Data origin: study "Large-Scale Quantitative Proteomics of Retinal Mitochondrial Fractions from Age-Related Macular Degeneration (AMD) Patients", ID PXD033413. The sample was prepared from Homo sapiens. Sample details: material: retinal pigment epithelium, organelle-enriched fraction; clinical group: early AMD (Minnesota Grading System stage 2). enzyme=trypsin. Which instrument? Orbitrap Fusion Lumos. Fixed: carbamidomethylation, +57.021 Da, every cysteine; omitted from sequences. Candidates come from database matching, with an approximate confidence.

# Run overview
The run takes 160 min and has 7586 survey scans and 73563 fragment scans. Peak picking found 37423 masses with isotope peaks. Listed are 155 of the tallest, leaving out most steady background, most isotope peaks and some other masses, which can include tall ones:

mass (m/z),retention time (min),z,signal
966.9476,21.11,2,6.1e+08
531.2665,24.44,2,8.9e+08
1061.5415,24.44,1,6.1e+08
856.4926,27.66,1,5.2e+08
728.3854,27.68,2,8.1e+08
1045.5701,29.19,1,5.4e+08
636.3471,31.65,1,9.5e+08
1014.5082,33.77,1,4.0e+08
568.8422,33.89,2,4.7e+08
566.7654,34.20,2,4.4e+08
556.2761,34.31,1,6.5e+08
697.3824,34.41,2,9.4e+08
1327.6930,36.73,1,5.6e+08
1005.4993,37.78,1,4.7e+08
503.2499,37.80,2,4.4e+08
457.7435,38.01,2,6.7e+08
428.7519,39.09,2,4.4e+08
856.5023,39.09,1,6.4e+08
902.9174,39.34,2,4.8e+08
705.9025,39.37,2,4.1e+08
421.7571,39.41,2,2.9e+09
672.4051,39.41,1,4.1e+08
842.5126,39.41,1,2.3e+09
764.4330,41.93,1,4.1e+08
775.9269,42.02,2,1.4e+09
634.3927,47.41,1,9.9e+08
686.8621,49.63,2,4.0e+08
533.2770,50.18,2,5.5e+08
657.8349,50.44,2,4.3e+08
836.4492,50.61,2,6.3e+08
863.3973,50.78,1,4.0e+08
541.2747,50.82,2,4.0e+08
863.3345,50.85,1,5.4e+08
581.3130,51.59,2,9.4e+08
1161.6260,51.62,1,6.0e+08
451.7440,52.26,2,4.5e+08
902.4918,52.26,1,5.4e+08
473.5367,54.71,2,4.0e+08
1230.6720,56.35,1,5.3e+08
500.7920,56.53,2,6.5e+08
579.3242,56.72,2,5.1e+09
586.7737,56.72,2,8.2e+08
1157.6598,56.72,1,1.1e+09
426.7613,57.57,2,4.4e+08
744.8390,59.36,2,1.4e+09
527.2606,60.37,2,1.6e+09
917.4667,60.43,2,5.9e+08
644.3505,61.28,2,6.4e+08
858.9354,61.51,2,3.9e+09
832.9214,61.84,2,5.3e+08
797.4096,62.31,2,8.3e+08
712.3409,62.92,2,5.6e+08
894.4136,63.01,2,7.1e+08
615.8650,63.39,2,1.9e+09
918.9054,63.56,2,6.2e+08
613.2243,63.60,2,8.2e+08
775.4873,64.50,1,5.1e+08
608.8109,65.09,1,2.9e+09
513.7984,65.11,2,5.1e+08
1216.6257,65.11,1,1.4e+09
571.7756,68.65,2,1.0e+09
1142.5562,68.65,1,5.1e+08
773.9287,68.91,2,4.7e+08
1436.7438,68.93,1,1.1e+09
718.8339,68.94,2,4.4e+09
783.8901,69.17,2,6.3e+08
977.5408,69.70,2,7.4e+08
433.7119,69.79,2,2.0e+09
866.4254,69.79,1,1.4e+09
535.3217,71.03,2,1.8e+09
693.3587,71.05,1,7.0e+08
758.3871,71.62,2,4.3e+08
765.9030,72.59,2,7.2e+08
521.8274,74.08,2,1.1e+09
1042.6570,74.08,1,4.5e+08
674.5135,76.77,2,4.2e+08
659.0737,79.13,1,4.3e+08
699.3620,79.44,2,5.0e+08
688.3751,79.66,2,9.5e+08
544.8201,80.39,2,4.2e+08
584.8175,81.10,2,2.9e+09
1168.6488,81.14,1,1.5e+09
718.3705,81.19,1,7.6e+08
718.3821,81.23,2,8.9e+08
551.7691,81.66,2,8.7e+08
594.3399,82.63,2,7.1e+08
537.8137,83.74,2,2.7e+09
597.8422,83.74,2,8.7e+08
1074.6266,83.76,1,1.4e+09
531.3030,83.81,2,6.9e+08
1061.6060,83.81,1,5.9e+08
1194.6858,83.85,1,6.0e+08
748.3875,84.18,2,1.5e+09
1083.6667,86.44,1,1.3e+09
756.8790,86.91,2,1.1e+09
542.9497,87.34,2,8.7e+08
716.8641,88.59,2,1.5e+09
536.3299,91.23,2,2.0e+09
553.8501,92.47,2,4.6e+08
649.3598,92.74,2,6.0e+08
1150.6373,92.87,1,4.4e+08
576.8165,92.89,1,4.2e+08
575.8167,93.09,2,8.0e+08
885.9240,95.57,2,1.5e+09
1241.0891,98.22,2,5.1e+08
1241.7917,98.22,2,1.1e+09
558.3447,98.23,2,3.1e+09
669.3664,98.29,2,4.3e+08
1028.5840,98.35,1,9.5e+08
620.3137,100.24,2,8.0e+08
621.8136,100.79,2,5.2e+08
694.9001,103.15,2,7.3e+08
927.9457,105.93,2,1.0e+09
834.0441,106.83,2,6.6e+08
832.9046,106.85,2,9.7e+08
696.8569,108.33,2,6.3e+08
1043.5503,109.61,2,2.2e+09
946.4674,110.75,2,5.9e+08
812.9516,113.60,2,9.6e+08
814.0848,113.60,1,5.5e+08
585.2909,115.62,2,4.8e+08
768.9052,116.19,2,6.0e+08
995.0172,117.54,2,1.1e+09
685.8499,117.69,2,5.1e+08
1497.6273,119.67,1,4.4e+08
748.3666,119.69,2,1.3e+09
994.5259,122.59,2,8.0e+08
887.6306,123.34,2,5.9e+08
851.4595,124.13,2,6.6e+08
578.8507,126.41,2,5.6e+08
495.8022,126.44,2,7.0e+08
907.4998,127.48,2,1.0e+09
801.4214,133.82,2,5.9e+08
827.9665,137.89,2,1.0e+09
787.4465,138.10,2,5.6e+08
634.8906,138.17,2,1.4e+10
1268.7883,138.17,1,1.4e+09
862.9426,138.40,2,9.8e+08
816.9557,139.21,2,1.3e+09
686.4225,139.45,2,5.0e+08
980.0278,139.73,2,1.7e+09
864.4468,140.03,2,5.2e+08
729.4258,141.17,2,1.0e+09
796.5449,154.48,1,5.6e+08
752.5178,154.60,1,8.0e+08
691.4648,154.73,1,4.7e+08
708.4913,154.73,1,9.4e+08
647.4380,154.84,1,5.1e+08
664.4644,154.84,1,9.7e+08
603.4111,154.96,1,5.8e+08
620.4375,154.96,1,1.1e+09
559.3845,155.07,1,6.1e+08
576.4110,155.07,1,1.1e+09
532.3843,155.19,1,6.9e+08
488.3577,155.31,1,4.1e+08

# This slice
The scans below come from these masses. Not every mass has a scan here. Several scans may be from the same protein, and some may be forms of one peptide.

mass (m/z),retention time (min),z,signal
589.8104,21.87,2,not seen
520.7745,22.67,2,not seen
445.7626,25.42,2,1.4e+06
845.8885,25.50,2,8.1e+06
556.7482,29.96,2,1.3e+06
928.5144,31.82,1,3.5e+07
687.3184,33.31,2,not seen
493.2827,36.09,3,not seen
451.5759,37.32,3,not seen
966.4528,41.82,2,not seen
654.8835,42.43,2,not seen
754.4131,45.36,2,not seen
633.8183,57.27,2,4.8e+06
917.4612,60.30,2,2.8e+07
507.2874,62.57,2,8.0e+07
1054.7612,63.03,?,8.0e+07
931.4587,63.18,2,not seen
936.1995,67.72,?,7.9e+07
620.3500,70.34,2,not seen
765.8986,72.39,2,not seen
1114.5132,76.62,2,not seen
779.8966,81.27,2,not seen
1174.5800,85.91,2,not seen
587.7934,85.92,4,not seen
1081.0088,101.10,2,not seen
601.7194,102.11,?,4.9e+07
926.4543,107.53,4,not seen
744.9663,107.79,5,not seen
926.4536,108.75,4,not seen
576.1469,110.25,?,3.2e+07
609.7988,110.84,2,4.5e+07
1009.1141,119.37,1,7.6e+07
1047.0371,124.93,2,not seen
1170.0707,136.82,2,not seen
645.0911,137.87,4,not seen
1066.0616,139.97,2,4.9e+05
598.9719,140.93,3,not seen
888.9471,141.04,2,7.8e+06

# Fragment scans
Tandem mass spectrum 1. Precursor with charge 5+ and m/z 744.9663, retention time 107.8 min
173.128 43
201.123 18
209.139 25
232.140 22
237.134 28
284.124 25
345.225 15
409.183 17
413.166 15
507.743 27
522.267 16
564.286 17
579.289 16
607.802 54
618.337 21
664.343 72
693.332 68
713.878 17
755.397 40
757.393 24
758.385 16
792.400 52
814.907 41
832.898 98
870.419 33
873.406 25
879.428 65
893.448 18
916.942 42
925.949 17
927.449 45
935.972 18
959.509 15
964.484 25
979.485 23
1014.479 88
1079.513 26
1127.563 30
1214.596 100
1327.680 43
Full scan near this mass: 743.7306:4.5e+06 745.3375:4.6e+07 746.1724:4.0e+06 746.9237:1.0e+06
Call: HVGDLGNVTADKDGVADVSIEDSVISLSGDHCIIGR [0.99]
Peak assignments: y11 at 1214.60, b17(2+) at 832.90, y9 at 1014.48, y12(2+) at 664.34, b7 at 693.33, y16(2+) at 879.43, y11(2+) at 607.80, b8 at 792.40, y8 at 927.45, y12 at 1327.68, internal VT-28 at 173.13, b19-18(2+) at 916.94, y15(2+) at 814.91, y6 at 755.40, y7 at 870.42, y10 at 1127.56, b2 at 237.13, y9(2+) at 507.74, b11 at 1079.51, a2 at 209.14, b10 at 964.48, y14(2+) at 757.39, y18(2+) at 979.49, y2 at 232.14, y5 at 618.34, internal VT at 201.12, b9 at 893.45, y17(2+) at 935.97, y13(2+) at 713.88, b4 at 409.18, b19(2+) at 925.95, y10(2+) at 564.29, b6 at 579.29, b5 at 522.27, y3 at 345.23

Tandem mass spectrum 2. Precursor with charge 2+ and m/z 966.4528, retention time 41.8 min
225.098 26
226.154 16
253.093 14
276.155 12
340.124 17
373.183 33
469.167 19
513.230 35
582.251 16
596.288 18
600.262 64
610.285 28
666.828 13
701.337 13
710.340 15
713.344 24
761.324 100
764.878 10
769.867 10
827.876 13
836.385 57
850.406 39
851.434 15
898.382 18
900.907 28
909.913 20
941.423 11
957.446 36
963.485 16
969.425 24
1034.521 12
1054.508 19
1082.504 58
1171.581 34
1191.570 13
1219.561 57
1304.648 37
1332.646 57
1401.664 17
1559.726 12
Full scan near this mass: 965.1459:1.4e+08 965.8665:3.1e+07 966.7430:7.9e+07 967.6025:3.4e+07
Call: RTDLCDHALHISHDEL [0.99]
Peak assignments: b6 at 761.32, y5 at 600.26, b9 at 1082.50, b11 at 1332.65, b14(2+) at 836.39, b10 at 1219.56, y7 at 850.41, a11 at 1304.65, precursor-18(2+) at 957.45, y4 at 513.23, y10 at 1171.58, b3 at 373.18, b15(2+) at 900.91, b10(2+) at 610.29, internal SH at 225.10, b8 at 969.43, y6 at 713.34, a9 at 1054.51, internal SHDE at 469.17, b7 at 898.38, b12-18 at 1401.66, internal SHD at 340.12, y8 at 963.49, y5-18 at 582.25, b12(2+) at 710.34, internal DH at 253.09, a10 at 1191.57, b11(2+) at 666.83, b14-17(2+) at 827.88, b12-18(2+) at 701.34, y13 at 1559.73, y9 at 1034.52, a8 at 941.42, b13-18(2+) at 769.87

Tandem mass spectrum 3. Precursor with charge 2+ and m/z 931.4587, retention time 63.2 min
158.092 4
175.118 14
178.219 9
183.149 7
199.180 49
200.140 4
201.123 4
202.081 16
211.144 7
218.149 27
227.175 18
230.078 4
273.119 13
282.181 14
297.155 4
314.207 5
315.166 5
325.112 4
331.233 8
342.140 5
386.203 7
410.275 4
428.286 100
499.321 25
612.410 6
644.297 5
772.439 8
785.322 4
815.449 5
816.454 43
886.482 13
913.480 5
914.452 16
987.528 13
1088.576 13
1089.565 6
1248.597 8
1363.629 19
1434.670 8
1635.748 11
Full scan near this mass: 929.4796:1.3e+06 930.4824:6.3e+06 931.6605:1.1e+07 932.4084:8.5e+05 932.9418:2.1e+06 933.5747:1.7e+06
Call: IISNAS[+27.9949]CTTNCLAPLAK [0.90]
Peak assignments: y4 at 428.29, a2 at 199.18, y2 at 218.15, y5 at 499.32, y12 at 1363.63, b2 at 227.18, internal SN at 202.08, internal LAP at 282.18, y8 at 886.48, y10 at 1088.58, y9 at 987.53, internal SNA at 273.12, y15 at 1635.75, y13 at 1434.67, y11 at 1248.60, y7 at 772.44, y3 at 331.23, internal PL at 211.14, internal ISNA at 386.20, internal PL-28 at 183.15, y6 at 612.41, b3 at 314.21, internal ISN at 315.17, y2-17 at 201.12, y2-18 at 200.14, internal ISN-18 at 297.16, y4-18 at 410.28

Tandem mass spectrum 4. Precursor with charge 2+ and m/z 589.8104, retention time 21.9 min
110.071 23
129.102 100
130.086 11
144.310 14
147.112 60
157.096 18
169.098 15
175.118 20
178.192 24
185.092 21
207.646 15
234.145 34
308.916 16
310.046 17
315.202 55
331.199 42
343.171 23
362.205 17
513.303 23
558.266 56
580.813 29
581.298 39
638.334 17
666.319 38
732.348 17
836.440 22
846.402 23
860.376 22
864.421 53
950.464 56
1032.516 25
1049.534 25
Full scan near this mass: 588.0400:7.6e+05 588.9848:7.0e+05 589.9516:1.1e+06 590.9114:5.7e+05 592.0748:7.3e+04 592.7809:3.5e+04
Call: EGRPPEPTPAK [0.90]
Peak assignments: y1-18 at 129.10, y1 at 147.11, y3 at 315.20, b8 at 864.42, precursor-17(2+) at 581.30, b6 at 666.32, precursor-18(2+) at 580.81, b10 at 1032.52, y5 at 513.30, b3 at 343.17, b8-18 at 846.40, y8 at 836.44, internal PA at 169.10, y1-17 at 130.09

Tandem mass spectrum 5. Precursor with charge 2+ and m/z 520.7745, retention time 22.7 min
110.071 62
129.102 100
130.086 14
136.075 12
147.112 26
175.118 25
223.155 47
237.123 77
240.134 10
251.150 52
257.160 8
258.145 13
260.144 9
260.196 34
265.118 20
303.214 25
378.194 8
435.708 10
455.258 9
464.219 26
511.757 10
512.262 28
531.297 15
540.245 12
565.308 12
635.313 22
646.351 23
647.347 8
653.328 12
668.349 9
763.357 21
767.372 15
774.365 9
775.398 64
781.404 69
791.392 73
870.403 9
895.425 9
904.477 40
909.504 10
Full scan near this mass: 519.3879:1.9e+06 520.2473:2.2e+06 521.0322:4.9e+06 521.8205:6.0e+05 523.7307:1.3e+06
Call: MKYDKDIK [0.98]
Peak assignments: y1-18 at 129.10, y6 at 781.40, y2 at 260.20, precursor-17(2+) at 512.26, y1 at 147.11, b6-18 at 763.36, y1-17 at 130.09, immonium Y at 136.08, y7 at 909.50, b2 at 260.14, y7(2+) at 455.26

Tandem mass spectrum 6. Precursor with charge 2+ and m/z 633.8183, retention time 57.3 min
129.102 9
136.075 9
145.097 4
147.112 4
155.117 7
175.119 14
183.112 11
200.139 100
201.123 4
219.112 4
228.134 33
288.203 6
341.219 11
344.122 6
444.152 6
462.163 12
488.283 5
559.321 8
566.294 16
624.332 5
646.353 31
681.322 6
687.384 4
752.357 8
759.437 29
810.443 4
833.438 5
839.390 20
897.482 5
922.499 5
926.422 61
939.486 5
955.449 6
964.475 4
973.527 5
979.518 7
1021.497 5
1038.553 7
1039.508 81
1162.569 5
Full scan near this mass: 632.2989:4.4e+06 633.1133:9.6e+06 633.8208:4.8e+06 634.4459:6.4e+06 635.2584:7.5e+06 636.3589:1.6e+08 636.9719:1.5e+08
Call: NILSSADYVER [0.99]
Peak assignments: a2 at 200.14, y9 at 1039.51, y8 at 926.42, b2 at 228.13, y7 at 839.39, y4 at 566.29, y1 at 175.12, internal LS-18 at 183.11, b3 at 341.22, immonium Y at 136.08, y6 at 752.36, y5 at 681.32, y9-18 at 1021.50, internal LS at 201.12
Another precursor seems to contribute: DGNGYISAAELR [z=2] - y2 at 288.20, b4 at 344.12, y4 at 488.28, y5 at 559.32, y6 at 646.35, y7 at 759.44, y8 at 922.50, y9 at 979.52

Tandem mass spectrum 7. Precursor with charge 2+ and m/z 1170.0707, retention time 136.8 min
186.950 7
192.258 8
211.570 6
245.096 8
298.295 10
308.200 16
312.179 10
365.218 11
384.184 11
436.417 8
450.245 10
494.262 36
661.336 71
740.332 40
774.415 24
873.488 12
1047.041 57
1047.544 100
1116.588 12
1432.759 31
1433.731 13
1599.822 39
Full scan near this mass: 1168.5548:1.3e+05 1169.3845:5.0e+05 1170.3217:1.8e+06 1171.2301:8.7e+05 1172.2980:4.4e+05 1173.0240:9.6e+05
Call: MDPPLGEPEGSLGWVLPNTAMK [0.90]
Peak assignments: y20(2+) 13C at 1047.54, y6 at 661.34, y20(2+) at 1047.04, b7 at 740.33, y15 at 1599.82, internal PPLGE at 494.26, y7 at 774.42, internal PPL at 308.20, y10 at 1116.59, y8 at 873.49, internal PPLG at 365.22

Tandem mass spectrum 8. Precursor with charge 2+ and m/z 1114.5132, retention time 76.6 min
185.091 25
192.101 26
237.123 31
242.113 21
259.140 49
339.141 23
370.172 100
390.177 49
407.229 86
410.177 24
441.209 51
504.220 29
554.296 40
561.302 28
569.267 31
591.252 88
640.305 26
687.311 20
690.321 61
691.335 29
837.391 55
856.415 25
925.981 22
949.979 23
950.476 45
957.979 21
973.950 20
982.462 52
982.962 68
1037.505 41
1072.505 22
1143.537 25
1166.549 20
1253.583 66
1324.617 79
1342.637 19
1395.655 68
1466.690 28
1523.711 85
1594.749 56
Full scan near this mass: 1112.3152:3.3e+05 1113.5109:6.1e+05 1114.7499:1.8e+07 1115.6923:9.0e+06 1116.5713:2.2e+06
Call: YTPSGQAGAAASESLFVSNHAY [0.99]
Peak assignments: internal PSGQ at 370.17, y5 at 591.25, y15 at 1523.71, y12 at 1324.62, y20(2+) 13C at 982.96, y13 at 1395.66, y11 at 1253.58, y6 at 690.32, y16 at 1594.75, y7 at 837.39, y20(2+) at 982.46, internal PSGQA at 441.21, y3 at 390.18, y8 at 950.48, y9 at 1037.51, a2 at 237.12, y4 at 504.22, y14 at 1466.69, internal PS at 185.09, internal SNHA at 410.18, internal SNH at 339.14, internal PSG at 242.11, b7-18 at 687.31, y20-17(2+) at 973.95, y10 at 1166.55

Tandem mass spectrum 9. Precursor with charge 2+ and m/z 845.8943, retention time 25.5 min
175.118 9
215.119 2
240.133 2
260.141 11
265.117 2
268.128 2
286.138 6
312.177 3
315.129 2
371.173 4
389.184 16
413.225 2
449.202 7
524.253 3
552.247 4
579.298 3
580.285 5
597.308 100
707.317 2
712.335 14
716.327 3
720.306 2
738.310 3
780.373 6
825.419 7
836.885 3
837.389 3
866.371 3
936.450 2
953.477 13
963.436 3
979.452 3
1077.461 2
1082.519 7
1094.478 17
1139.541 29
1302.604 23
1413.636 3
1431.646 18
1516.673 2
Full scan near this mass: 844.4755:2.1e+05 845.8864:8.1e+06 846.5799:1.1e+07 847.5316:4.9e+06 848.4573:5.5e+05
Call: MKEYGEQIDPSTHR [0.99]
Peak assignments: y5 at 597.31, y10 at 1139.54, y11 at 1302.60, y12 at 1431.65, b9 at 1094.48, b3 at 389.18, y6 at 712.34, y8 at 953.48, b2 at 260.14, y1 at 175.12, y7 at 825.42, y9 at 1082.52, y13(2+) at 780.37, internal PST at 286.14, y5-17 at 580.29, b4 at 552.25, b3-18 at 371.17, b8 at 979.45, b6 at 738.31, precursor-18(2+) 13C at 837.39, y2 at 312.18, y12(2+) at 716.33, b7 at 866.37, y12-18 at 1413.64, y5-18 at 579.30, precursor-18(2+) at 836.89, a4 at 524.25, y8-17 at 936.45, b13 at 1516.67, b6-18 at 720.31, y12-18(2+) at 707.32, y3 at 413.23, internal GEQ at 315.13, b9-17 at 1077.46, internal PST-18 at 268.13

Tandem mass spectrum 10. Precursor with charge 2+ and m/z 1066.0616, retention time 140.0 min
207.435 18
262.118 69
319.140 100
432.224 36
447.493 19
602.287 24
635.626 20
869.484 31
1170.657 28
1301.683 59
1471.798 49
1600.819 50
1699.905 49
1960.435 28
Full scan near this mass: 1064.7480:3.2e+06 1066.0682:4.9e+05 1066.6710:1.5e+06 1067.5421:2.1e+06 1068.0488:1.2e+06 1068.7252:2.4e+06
Call: NFGIVEGLMTTVHAITATQK [0.90]
Peak assignments: b3 at 319.14, b2 at 262.12, y12 at 1301.68, y16 at 1699.91, y14 at 1471.80, b4 at 432.22, y8 at 869.48, y11 at 1170.66

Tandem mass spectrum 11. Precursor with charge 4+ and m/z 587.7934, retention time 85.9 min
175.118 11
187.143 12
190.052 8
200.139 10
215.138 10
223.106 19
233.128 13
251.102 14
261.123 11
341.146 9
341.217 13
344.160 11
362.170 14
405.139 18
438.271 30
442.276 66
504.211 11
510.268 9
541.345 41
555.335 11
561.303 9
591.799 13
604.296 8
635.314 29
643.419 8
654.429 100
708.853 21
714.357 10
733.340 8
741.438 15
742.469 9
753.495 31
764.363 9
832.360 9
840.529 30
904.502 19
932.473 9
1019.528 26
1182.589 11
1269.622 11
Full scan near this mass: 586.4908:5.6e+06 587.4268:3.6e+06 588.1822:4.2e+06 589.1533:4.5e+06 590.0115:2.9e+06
Call: AKPYTLEEFSYDYFRPPPK [0.99]
Peak assignments: y4 at 438.27, y10(2+) at 635.31, y8 at 1019.53, y11(2+) at 708.85, y7 at 904.50, y6 at 741.44, internal PYT at 362.17, y9(2+) at 591.80, y3 at 341.22, internal PYT-18 at 344.16, y9 at 1182.59, y10 at 1269.62, b2 at 200.14, y12-18(2+) at 764.36, y8(2+) at 510.27, b8 at 932.47, b5 at 561.30, internal PYTLEE at 733.34, internal PYTLE at 604.30

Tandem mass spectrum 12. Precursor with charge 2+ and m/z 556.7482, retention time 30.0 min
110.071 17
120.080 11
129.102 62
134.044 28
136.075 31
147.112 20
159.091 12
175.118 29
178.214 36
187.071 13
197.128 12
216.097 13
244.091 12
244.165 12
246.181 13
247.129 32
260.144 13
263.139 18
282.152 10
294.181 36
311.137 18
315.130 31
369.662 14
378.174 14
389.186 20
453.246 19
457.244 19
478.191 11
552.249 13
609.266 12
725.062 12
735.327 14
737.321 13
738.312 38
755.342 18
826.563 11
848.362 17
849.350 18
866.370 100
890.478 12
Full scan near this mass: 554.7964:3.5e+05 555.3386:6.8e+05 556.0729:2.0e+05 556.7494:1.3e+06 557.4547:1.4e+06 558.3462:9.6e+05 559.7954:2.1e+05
Relative to scan 9, the neutral mass is about 578.29 Da lighter. The peaks in common include that scan's b2, b3, b4, b6 and b7. Moved by the same mass: scan 9's y6 to 134.04 (y1 here), y7 to 247.13 (y2 here).
Call: MKEYGEQID [0.99]
Peak assignments: b7 at 866.37, b6 at 738.31, y2 at 247.13, internal GEQ at 315.13, immonium Y at 136.08, y1 at 134.04, b3 at 389.19, b7-17 at 849.35, b7-18 at 848.36, b6(2+) at 369.66, b2 at 260.14, b4 at 552.25, b5 at 609.27, internal YGEQ at 478.19

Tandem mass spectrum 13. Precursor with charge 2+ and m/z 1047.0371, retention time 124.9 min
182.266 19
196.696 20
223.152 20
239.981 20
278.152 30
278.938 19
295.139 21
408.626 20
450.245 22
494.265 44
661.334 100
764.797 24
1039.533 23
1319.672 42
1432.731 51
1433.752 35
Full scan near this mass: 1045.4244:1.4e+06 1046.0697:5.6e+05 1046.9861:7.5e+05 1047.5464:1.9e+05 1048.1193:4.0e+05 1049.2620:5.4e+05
Call: PPLGEPEGSLGWVLPNTAMK [0.85]
Peak assignments: y6 at 661.33, b14 at 1432.73, b5 at 494.27, b13 at 1319.67, y2 at 278.15, y4 at 450.25

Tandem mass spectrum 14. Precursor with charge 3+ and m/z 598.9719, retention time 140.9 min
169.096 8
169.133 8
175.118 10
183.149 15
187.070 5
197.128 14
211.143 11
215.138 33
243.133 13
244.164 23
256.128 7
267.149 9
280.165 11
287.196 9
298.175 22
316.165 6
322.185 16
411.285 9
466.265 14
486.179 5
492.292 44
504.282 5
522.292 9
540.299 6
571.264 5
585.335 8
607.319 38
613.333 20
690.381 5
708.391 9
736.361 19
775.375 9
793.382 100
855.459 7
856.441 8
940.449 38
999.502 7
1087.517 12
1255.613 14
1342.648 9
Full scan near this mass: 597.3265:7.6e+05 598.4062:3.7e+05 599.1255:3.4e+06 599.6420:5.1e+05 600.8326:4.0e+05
Call: ELPLSPAFFGEDGIFR [0.99]
Peak assignments: y7 at 793.38, y4 at 492.29, y8 at 940.45, y5 at 607.32, a2 at 215.14, internal PLS at 298.18, internal PLSPAF at 613.33, y6 at 736.36, y2 at 322.19, internal LP-28 at 183.15, y11 at 1255.61, internal PLSPA at 466.27, b2 at 243.13, y9 at 1087.52, internal LP at 211.14, internal PLS-18 at 280.17, y1 at 175.12, b7 at 708.39, b5-18 at 522.29, y7-18 at 775.38, y12 at 1342.65, internal PA at 169.10, internal SPA at 256.13, b8 at 855.46, internal PAF at 316.17, b5 at 540.30, internal GE at 187.07, b7-18 at 690.38, y10-17(2+) at 571.26

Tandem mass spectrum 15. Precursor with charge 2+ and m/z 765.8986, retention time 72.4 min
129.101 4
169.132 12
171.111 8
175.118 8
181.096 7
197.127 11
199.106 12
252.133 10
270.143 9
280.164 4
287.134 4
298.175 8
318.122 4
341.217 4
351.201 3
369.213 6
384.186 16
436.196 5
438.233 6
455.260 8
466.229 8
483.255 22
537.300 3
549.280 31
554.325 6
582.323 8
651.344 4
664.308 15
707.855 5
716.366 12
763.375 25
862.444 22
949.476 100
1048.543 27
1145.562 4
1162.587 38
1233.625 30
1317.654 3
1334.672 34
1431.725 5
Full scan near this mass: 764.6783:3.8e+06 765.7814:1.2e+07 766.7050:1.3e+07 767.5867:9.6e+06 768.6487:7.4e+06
Call: VPTANVSVVDLTCR [0.99]
Peak assignments: y8 at 949.48, y10 at 1162.59, y12 at 1334.67, y4 at 549.28, y11 at 1233.63, y9 at 1048.54, y6 at 763.38, b5 at 483.26, y7 at 862.44, internal PTAN at 384.19, y5 at 664.31, internal PT at 199.11, a2 at 169.13, y13(2+) at 716.37, b2 at 197.13, internal PTA-18 at 252.13, internal PTA at 270.14, a5 at 455.26, b6 at 582.32, b3 at 298.18, y1 at 175.12, internal PT-28 at 171.11, b5-17 at 466.23, internal PT-18 at 181.10, b4 at 369.21, a6 at 554.33, y3 at 436.20, y13-17(2+) at 707.86, y13 at 1431.73, y10-17 at 1145.56, a4 at 341.22, internal TAN at 287.13, y2-17 at 318.12, b7-18 at 651.34, b3-18 at 280.16, b4-18 at 351.20, y12-17 at 1317.65

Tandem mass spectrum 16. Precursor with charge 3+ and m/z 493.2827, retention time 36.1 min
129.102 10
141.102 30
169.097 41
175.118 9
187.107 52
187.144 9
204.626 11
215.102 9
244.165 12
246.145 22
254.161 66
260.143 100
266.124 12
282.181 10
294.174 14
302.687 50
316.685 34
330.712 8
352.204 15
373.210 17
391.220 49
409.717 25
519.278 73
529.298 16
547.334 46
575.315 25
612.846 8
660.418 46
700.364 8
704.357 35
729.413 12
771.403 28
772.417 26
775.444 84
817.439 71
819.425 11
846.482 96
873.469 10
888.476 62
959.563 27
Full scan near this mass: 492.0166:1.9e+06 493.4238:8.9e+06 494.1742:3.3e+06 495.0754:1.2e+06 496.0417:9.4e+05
Call: RPHQIADLFRPK [0.99]
Peak assignments: b4(2+) at 260.14, y7 at 846.48, y6 at 775.44, b4 at 519.28, b2 at 254.16, b3-18(2+) at 187.11, b3 at 391.22, y5 at 660.42, y4 at 547.33, b5(2+) at 316.69, y8 at 959.56, b7(2+) at 409.72, b3-18 at 373.21, b6(2+) at 352.20, y2 at 244.17, internal HQ at 266.12, y1-18 at 129.10, y10(2+) at 612.85, y5(2+) at 330.71

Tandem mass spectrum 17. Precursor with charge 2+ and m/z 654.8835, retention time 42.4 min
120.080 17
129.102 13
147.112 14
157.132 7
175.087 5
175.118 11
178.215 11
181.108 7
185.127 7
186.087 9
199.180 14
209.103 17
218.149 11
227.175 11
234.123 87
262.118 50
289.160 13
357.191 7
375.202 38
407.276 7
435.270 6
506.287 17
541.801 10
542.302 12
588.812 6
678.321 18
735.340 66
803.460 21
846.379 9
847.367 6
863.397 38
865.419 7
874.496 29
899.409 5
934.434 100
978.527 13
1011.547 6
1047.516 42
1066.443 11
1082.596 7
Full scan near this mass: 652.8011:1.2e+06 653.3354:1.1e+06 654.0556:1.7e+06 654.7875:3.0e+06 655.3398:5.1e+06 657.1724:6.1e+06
Call: LIAHAGSLTNLAK [0.99]
Peak assignments: y9 at 874.50, y8 at 803.46, y10(2+) at 506.29, a2 at 199.18, y1 at 147.11, y1-18 at 129.10, b10 at 978.53, y11(2+) 13C at 542.30, y2 at 218.15, b2 at 227.18, y11(2+) at 541.80, y11 at 1082.60, a4 at 407.28, y10 at 1011.55, b4 at 435.27
Another precursor seems to contribute: NFIAQGPYENR [z=2] - y1 at 175.12, b2 at 262.12, y2 at 289.16, b3 at 375.20, y5 at 678.32, y6 at 735.34, y7 at 863.40, y8 at 934.43, y9 at 1047.52

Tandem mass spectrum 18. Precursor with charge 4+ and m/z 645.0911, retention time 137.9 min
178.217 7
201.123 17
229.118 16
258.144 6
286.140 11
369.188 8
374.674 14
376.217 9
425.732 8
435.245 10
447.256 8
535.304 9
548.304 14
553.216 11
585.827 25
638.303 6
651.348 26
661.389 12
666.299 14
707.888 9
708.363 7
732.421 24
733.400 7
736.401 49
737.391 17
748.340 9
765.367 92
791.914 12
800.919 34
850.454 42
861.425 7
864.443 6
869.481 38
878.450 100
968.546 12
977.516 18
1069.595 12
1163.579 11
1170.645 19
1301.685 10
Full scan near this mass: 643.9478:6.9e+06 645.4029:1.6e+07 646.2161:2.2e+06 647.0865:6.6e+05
Compared with scan 10, the neutral mass is about 446.23 Da heavier. Shared peaks include scan 10's y8, y11 and y12. Moved by the same mass: that scan's b3 to 765.37 (b7 here), b4 to 878.45 (b8 here).
Call: VIHD[-18.0106]NFGIVEGLMTTVHAITATQK [0.80]
Peak assignments: b8 at 878.45, b7 at 765.37, y14(2+) at 736.40, y16(2+) at 850.45, y8 at 869.48, y15(2+) at 800.92, y12(2+) at 651.35, y11(2+) at 585.83, y7 at 732.42, y11 at 1170.65, b9 at 977.52, internal TV at 201.12, internal VE at 229.12, b7-17(2+) at 374.67, y5 at 548.30, y6 at 661.39, y9 at 968.55, y15-18(2+) at 791.91, y10 at 1069.60, internal VEG at 286.14, b11 at 1163.58, y12 at 1301.69, y8(2+) at 435.25, y10(2+) at 535.30, b7-17 at 748.34, y13(2+) at 707.89, y3 at 376.22, y4 at 447.26, b8-17 at 861.43, y2-17 at 258.14

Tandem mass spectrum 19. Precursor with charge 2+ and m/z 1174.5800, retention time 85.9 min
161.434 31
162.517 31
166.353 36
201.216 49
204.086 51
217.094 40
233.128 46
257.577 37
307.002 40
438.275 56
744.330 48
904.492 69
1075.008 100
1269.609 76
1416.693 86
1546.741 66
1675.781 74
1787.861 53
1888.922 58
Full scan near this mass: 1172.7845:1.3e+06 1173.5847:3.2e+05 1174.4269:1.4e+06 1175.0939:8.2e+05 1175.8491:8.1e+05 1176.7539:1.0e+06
The same neutral mass as scan 11, at another charge and at about the same time. Recurring here: scan 11's y4, y7 and y10.
Call: AKPYTLEEFSYDYFRPPPK [0.90]
Peak assignments: y17(2+) at 1075.01, y11 at 1416.69, y10 at 1269.61, y7 at 904.49, y15 at 1888.92, y4 at 438.28, y14 at 1787.86

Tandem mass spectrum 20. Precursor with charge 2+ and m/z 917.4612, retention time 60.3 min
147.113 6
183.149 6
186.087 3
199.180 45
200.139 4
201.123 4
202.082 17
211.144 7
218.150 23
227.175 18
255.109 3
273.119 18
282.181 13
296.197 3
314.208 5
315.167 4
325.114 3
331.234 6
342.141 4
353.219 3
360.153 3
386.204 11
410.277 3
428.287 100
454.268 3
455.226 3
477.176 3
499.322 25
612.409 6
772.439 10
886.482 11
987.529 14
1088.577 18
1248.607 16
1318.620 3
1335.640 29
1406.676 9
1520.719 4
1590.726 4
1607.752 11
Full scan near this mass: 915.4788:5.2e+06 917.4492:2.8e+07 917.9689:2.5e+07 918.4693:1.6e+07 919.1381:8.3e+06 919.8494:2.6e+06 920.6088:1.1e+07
Against scan 3, the neutral mass is about 28.00 Da lighter. Recurring here: that scan's y4, y5, y6, y7, y8, y9, y10 and y11. Moved by the same mass: that scan's y12 to 1335.64, y13 to 1406.68, y15 to 1607.75.
Call: IISNASCTTNCLAPLAK [0.99]
Peak assignments: y4 at 428.29, a2 at 199.18, y12 at 1335.64, y5 at 499.32, y2 at 218.15, y10 at 1088.58, b2 at 227.18, internal SNA at 273.12, internal SN at 202.08, y11 at 1248.61, y9 at 987.53, internal LAP at 282.18, internal ISNA at 386.20, y8 at 886.48, y15 at 1607.75, y7 at 772.44, y13 at 1406.68, internal PL at 211.14, y6 at 612.41, y3 at 331.23, internal PL-28 at 183.15, y1 at 147.11, b3 at 314.21, y14 at 1520.72, y2-18 at 200.14, y2-17 at 201.12, y15-17 at 1590.73, internal ISN at 315.17, internal CTTN at 477.18, internal SNA-18 at 255.11, y12-17 at 1318.62, b3-18 at 296.20, internal NA at 186.09, internal SNAS at 360.15, internal APLA at 353.22, y4-18 at 410.28

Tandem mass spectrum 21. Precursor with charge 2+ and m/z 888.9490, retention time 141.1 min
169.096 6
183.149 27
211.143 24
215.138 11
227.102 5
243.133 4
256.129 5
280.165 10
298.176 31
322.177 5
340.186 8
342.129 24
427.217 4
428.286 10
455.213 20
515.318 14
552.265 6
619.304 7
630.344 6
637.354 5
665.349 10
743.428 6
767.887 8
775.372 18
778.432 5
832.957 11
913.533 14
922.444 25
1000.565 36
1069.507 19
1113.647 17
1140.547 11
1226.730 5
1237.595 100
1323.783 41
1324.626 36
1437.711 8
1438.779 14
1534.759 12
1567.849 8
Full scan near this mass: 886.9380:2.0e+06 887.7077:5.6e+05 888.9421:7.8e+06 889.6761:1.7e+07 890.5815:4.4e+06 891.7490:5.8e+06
Compared with scan 14, the neutral mass is about 18.01 Da lighter. Recurring here: that scan's b2. Moved by the same mass: that scan's y7 to 775.37, y8 to 922.44, y9 to 1069.51, y11 to 1237.60, y12 to 1324.63.
Call: ELPLSPAFFGED[-18.0106]GIFR [0.75] or ELPLSPAFFGE[-18.0106]DGIFR [0.05]
The fragments leave the site open.
Peak assignments (first sequence): y11 at 1237.60, y12 at 1324.63, internal PLS at 298.18, internal LP-28 at 183.15, y8 at 922.44, internal LP at 211.14, y9 at 1069.51, y7 at 775.37, y14 at 1534.76, a2 at 215.14, y10 at 1140.55, internal PLS-18 at 280.17, y14(2+) at 767.89, y13 at 1437.71, b3 at 340.19, y11(2+) at 619.30, internal PA at 169.10, b3-18 at 322.18, b6 at 637.35, internal SPA at 256.13, b2 at 243.13

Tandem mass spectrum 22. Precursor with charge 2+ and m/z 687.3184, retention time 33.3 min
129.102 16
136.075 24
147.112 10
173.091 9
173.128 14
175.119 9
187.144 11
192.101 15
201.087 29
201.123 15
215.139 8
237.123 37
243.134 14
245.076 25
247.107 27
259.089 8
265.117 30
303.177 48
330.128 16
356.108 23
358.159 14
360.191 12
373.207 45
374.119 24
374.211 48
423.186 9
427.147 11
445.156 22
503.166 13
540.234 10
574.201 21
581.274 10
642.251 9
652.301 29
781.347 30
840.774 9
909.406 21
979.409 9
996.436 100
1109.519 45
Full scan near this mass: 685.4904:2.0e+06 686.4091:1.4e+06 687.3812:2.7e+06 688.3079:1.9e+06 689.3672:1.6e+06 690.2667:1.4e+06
Call: YTISQEAYDQR [0.99]
Peak assignments: y8 at 996.44, y2 at 303.18, y9 at 1109.52, a2 at 237.12, b2 at 265.12, y6 at 781.35, internal EA at 201.09, y5 at 652.30, b2-18 at 247.11, immonium Y at 136.08, y7 at 909.41, internal IS at 201.12, internal IS-28 at 173.13, b3-18 at 360.19, internal TI-28 at 187.14, internal EA-28 at 173.09, y8-17 at 979.41, y1 at 175.12, internal TI at 215.14

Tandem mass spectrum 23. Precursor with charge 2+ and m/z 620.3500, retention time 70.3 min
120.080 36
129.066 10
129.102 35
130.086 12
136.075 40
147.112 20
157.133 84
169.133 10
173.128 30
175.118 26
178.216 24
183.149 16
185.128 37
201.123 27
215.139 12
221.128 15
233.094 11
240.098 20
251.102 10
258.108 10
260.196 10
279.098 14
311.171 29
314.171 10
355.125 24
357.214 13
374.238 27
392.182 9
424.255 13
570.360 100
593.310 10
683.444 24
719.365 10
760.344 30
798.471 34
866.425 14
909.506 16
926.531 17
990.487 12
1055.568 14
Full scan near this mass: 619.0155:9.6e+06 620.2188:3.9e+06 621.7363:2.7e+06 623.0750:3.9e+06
Call: ALEQDLPVNIK [0.99]
Peak assignments: y5 at 570.36, a2 at 157.13, b2 at 185.13, y1-18 at 129.10, y7 at 798.47, internal PVN at 311.17, y3 at 374.24, y6 at 683.44, y1 at 147.11, internal EQ-18 at 240.10, y8 at 926.53, y8-17 at 909.51, y9 at 1055.57, y3-17 at 357.21, internal LPVN at 424.26, y1-17 at 130.09, y2 at 260.20, b3 at 314.17, internal EQ at 258.11

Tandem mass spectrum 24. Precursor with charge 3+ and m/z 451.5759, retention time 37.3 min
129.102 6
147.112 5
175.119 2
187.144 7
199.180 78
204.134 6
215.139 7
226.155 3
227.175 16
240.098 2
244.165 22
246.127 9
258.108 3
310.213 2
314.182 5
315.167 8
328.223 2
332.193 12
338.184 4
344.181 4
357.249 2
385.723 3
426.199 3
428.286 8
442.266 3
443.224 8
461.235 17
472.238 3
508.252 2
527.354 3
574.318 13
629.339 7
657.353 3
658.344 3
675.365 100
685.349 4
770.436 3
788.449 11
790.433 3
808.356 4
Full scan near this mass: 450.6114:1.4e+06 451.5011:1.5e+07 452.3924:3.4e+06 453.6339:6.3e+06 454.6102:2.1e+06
Call: ADAHLGSSSVALPK [0.99]
Peak assignments: y2 at 244.17, y8 at 788.45, y4 at 428.29, y1-18 at 129.10, y1 at 147.11, b9-18 at 808.36, y8-18 at 770.44, y2-18 at 226.16, b3 at 258.11, y5 at 527.35, y8-18(2+) at 385.72, y3 at 357.25, b5 at 508.25, b3-18 at 240.10
Another precursor seems to contribute: LITLEQGK [z=2] - y2 at 204.13, b2 at 227.18, b3 at 328.22, y3 at 332.19, y4 at 461.24, y5 at 574.32, y6 at 675.37

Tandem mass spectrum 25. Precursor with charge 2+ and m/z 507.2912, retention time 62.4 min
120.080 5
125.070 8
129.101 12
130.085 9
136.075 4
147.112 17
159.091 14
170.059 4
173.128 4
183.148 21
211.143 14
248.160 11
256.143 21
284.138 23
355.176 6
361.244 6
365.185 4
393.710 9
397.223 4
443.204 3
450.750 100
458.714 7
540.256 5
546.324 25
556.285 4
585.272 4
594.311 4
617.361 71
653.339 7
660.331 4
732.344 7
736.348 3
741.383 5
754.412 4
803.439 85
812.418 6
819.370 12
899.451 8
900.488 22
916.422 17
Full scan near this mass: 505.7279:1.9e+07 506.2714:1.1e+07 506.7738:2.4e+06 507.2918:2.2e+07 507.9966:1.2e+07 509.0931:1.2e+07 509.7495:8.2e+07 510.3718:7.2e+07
Call: LPWAGQLTK [0.99]
Peak assignments: y8(2+) at 450.75, y7 at 803.44, y6 at 617.36, y5 at 546.32, internal PW at 284.14, y8 at 900.49, a2 at 183.15, internal PW-28 at 256.14, y1 at 147.11, b2 at 211.14, immonium W at 159.09, y1-18 at 129.10, y2 at 248.16, y1-17 at 130.09, y7-17(2+) at 393.71, b6 at 653.34, internal PWA at 355.18, y3 at 361.24, internal PWAGQ at 540.26, b3 at 397.22, internal WAGQ at 443.20

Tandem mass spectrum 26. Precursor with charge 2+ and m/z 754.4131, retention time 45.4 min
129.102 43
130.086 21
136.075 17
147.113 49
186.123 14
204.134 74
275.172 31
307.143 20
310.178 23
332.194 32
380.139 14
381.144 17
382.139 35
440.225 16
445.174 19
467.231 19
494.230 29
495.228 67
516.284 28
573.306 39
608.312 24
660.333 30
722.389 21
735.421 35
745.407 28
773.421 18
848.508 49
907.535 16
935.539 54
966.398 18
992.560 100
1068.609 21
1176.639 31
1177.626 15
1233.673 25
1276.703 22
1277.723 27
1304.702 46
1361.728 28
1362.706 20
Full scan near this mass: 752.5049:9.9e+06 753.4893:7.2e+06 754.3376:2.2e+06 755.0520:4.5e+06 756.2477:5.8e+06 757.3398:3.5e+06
Call: [+42.0106]-SGPRPVVLSGPSGAGK [0.99]
Peak assignments: b10 at 992.56, y2 at 204.13, b9 at 935.54, b8 at 848.51, y1 at 147.11, b14 at 1304.70, y1-18 at 129.10, y7 at 573.31, b7 at 735.42, y4 at 332.19, y3 at 275.17, b12 at 1176.64, y8 at 660.33, b15 at 1361.73, precursor-18(2+) at 745.41, y6 at 516.28, b13 at 1233.67, a14 at 1276.70, y12 at 1068.61, y1-17 at 130.09, y9 at 773.42, b4 at 440.23, y2-18 at 186.12

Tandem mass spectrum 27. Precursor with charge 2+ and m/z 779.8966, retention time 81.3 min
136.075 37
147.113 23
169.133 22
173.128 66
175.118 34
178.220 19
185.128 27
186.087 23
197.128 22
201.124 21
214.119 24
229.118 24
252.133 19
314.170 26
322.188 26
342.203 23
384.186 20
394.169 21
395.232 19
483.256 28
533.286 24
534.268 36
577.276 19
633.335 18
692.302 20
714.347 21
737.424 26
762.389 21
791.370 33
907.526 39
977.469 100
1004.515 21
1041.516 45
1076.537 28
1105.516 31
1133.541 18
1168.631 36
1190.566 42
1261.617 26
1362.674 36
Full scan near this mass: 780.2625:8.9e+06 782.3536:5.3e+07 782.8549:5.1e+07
Relative to scan 15, this peptide measures about 28.00 Da heavier. Recurring here: scan 15's b2, b5 and y1. Shifted by that mass: scan 15's y4 to 577.28, y5 to 692.30, y6 to 791.37, y8 to 977.47, y9 to 1076.54.
Call: VPTANVSVVDLT[+27.9949]CR [0.90]
Peak assignments: y8 at 977.47, y12 at 1362.67, y1 at 175.12, y6 at 791.37, b5 at 483.26, y9 at 1076.54, internal VVD at 314.17, y11 at 1261.62, a2 at 169.13, b2 at 197.13, y5 at 692.30, internal PTAN at 384.19, y4 at 577.28

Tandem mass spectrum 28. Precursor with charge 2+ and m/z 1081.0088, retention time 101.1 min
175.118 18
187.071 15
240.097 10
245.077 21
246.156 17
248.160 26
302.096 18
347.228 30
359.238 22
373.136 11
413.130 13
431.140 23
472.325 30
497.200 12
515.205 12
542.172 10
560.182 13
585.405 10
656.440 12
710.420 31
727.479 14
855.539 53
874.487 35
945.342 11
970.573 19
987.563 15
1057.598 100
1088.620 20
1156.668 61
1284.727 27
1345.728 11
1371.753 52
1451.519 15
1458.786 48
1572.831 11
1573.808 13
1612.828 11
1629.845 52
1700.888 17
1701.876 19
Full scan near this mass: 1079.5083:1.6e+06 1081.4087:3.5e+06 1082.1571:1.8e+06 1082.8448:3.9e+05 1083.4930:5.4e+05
Call: [+42.0106]-SGEDEQQEQTIAEDLVVTK [0.98]
Peak assignments: y8 at 874.49, y3 at 347.23, y2 at 248.16, b4 at 431.14, y10 at 1088.62, internal GED at 302.10, b2 at 187.07, y9 at 987.56, b5 at 560.18, b4-18 at 413.13, internal EQQE at 515.21, b8 at 945.34, y12 at 1345.73, internal DEQ at 373.14, b5-18 at 542.17

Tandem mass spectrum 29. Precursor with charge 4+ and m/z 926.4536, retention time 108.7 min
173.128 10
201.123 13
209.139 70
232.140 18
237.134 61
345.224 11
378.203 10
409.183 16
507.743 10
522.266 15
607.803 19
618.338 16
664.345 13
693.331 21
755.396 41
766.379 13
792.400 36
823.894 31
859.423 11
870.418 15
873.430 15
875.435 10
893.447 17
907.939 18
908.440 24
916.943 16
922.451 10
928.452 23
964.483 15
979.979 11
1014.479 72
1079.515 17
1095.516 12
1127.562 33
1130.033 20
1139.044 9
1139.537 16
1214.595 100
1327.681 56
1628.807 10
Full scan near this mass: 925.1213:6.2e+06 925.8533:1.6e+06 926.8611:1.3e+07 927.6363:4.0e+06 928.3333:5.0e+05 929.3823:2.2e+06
Relative to scan 1, this peptide measures about 18.01 Da lighter. The peaks in common include that scan's y7, y9, y9(2+), y10, y11, y11(2+), y12 and y12(2+). Moved by the same mass, divided by the ion's charge: scan 1's b17(2+) to 823.89, b19(2+) to 916.94.
Call: HVGDLGNVTADKD[-18.0106]GVADVSIEDSVISLSGDHCIIGR [0.75] or HVGDLGNVTAD[-18.0106]KDGVADVSIEDSVISLSGDHCIIGR [0.05] or HVGDLGNVTADKDGVAD[-18.0106]VSIEDSVISLSGDHCIIGR [0.05]
The fragments leave the site open.
Peak assignments (first sequence): y11 at 1214.60, y9 at 1014.48, a2 at 209.14, b2 at 237.13, y12 at 1327.68, y6 at 755.40, b8 at 792.40, y10 at 1127.56, b17(2+) at 823.89, b19-18(2+) 13C at 908.44, b7 at 693.33, b23-18(2+) at 1130.03, y11(2+) at 607.80, b19-18(2+) at 907.94, y2 at 232.14, b9 at 893.45, b11 at 1079.52, b19(2+) at 916.94, b23(2+) 13C at 1139.54, y5 at 618.34, b4 at 409.18, y7 at 870.42, b10 at 964.48, b5 at 522.27, b18(2+) at 873.43, y12(2+) at 664.35, internal VT at 201.12, b16(2+) at 766.38, b22(2+) at 1095.52, y3 at 345.22, b26(3+) at 859.42, y15 at 1628.81, internal VT-28 at 173.13, y9(2+) at 507.74, y25(3+) at 875.44, y6(2+) at 378.20, b23(2+) at 1139.04

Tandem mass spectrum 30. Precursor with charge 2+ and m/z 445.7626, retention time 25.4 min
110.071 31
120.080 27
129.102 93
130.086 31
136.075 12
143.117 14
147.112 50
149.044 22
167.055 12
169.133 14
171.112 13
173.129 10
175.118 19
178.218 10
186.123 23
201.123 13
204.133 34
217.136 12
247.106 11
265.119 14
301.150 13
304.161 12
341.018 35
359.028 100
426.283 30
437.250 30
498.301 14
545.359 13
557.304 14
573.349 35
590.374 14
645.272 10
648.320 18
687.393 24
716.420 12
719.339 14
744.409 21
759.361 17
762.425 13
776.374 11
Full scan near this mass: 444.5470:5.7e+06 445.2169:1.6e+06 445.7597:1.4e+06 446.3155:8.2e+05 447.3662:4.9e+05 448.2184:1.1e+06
Call: RVAVFNGK [0.98]
Peak assignments: y1-18 at 129.10, y1 at 147.11, b5 at 573.35, y2 at 204.13, y1-17 at 130.09, b4 at 426.28, precursor-17(2+) at 437.25, immonium F at 120.08, b6 at 687.39, y2-18 at 186.12, b7 at 744.41, y3-17 at 301.15, a7 at 716.42

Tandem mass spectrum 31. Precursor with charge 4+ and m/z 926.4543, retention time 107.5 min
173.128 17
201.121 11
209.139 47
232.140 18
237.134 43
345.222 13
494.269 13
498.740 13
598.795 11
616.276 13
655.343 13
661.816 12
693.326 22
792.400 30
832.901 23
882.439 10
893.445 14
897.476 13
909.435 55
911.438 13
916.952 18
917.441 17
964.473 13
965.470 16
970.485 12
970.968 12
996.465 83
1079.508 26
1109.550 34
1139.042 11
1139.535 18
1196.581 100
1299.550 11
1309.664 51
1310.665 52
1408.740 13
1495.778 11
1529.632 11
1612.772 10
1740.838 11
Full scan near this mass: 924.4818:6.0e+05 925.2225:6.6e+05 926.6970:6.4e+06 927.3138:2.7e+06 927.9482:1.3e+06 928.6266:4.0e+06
Against scan 1, this peptide measures about 18.01 Da lighter. The peaks in common include that scan's b7, b8, b9, b10, b11, b17(2+), y2 and y3. Shifted by that mass, divided by the ion's charge: that scan's y8 to 909.44, y9 to 996.47, y9(2+) to 498.74, y10 to 1109.55, y11 to 1196.58.
Call: HVGDLGNVTADKDGVADVSIEDSVISLSGD[-18.0106]HCIIGR [0.85]
Peak assignments: y11 at 1196.58, y9 at 996.47, y8 at 909.44, y12 13C at 1310.67, y12 at 1309.66, a2 at 209.14, b2 at 237.13, y10 at 1109.55, b8 at 792.40, b11 at 1079.51, b17(2+) at 832.90, b7 at 693.33, b23-17(2+) at 1139.54, y2 at 232.14, b19-18(2+) at 916.95, b19-17(2+) at 917.44, internal VT-28 at 173.13, b9 at 893.45, y13 at 1408.74, y3 at 345.22, y9(2+) at 498.74, b10 at 964.47, y12(2+) at 655.34, b13(2+) at 661.82, y18(2+) at 970.49, y14 at 1495.78, y11(2+) at 598.80, internal VT at 201.12, b23-18(2+) at 1139.04, b18(2+) at 882.44

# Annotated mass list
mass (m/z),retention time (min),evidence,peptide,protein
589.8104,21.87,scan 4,EGRPPEPTPAK,SRRM2
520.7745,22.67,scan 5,MKYDKDIK,SEC62
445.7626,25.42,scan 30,RVAVFNGK,SLC22A8
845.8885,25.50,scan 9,MKEYGEQIDPSTHR,CNPY2
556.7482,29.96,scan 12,MKEYGEQID,CNPY2
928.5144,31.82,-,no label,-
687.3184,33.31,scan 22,YTISQEAYDQR,TBCB
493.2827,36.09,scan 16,RPHQIADLFRPK,MTARC1
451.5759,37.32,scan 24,ADAHLGSSSVALPK,TOR1AIP2
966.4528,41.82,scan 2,RTDLCDHALHISHDEL,CNPY2
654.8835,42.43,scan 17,LIAHAGSLTNLAK,NOP56
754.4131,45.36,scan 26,[+42.0106]-SGPRPVVLSGPSGAGK,GUK1
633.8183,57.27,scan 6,NILSSADYVER,STX4
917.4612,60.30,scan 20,IISNASCTTNCLAPLAK,GAPDH
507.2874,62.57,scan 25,LPWAGQLTK,PBXIP1
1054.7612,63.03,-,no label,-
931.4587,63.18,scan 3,IISNAS[+27.9949]CTTNCLAPLAK,GAPDH
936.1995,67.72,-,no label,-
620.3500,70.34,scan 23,ALEQDLPVNIK,CNDP1
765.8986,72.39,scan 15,VPTANVSVVDLTCR,GAPDH
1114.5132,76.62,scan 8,YTPSGQAGAAASESLFVSNHAY,ALDOA
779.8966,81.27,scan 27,VPTANVSVVDLT[+27.9949]CR,GAPDH
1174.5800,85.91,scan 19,AKPYTLEEFSYDYFRPPPK,MYO7A
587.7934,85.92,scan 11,AKPYTLEEFSYDYFRPPPK,MYO7A
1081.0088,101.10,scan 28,[+42.0106]-SGEDEQQEQTIAEDLVVTK,PA2G4
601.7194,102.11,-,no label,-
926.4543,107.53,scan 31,HVGDLGNVTADKDGVADVSIEDSVISLSGD[-18.0106]HCIIGR,SOD1
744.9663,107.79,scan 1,HVGDLGNVTADKDGVADVSIEDSVISLSGDHCIIGR,SOD1
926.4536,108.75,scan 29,HVGDLGNVTADKD[-18.0106]GVADVSIEDSVISLSGDHCIIGR (site uncertain),SOD1
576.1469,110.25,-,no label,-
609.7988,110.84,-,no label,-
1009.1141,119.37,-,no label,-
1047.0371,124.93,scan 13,PPLGEPEGSLGWVLPNTAMK,RRAGB
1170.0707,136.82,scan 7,MDPPLGEPEGSLGWVLPNTAMK,RRAGB
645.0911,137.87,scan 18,VIHD[-18.0106]NFGIVEGLMTTVHAITATQK (uncertain),"GAPDH, if the peptide is right"
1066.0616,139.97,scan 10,NFGIVEGLMTTVHAITATQK,GAPDH
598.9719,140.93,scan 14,ELPLSPAFFGEDGIFR,PBXIP1
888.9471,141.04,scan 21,ELPLSPAFFGED[-18.0106]GIFR (uncertain),"PBXIP1, if the peptide is right"

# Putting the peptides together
- Scans 2, 9 and 12: 3 peptides of Protein canopy homolog 2 (CNPY2, Q9Y2B0). These scans cover residues 89-102 and 167-182 of its 182 residues.
- Scans 3, 10, 15, 20 and 27: 3 peptides of Glyceraldehyde-3-phosphate dehydrogenase (GAPDH, P04406). These scans cover residues 146-162, 167-186 and 235-248 of its 335 residues. Scan 18 may belong here too.
- Scans 7 and 13: 2 peptides of Ras-related GTP-binding protein B (RRAGB, Q5VZM2). These scans cover residues 19-40 of its 374 residues.
- Scans 14 and 25: 2 peptides of Pre-B-cell leukemia transcription factor-interacting protein 1 (PBXIP1, Q96AQ6). These scans cover residues 626-650 of its 731 residues. Scan 21 may belong here too.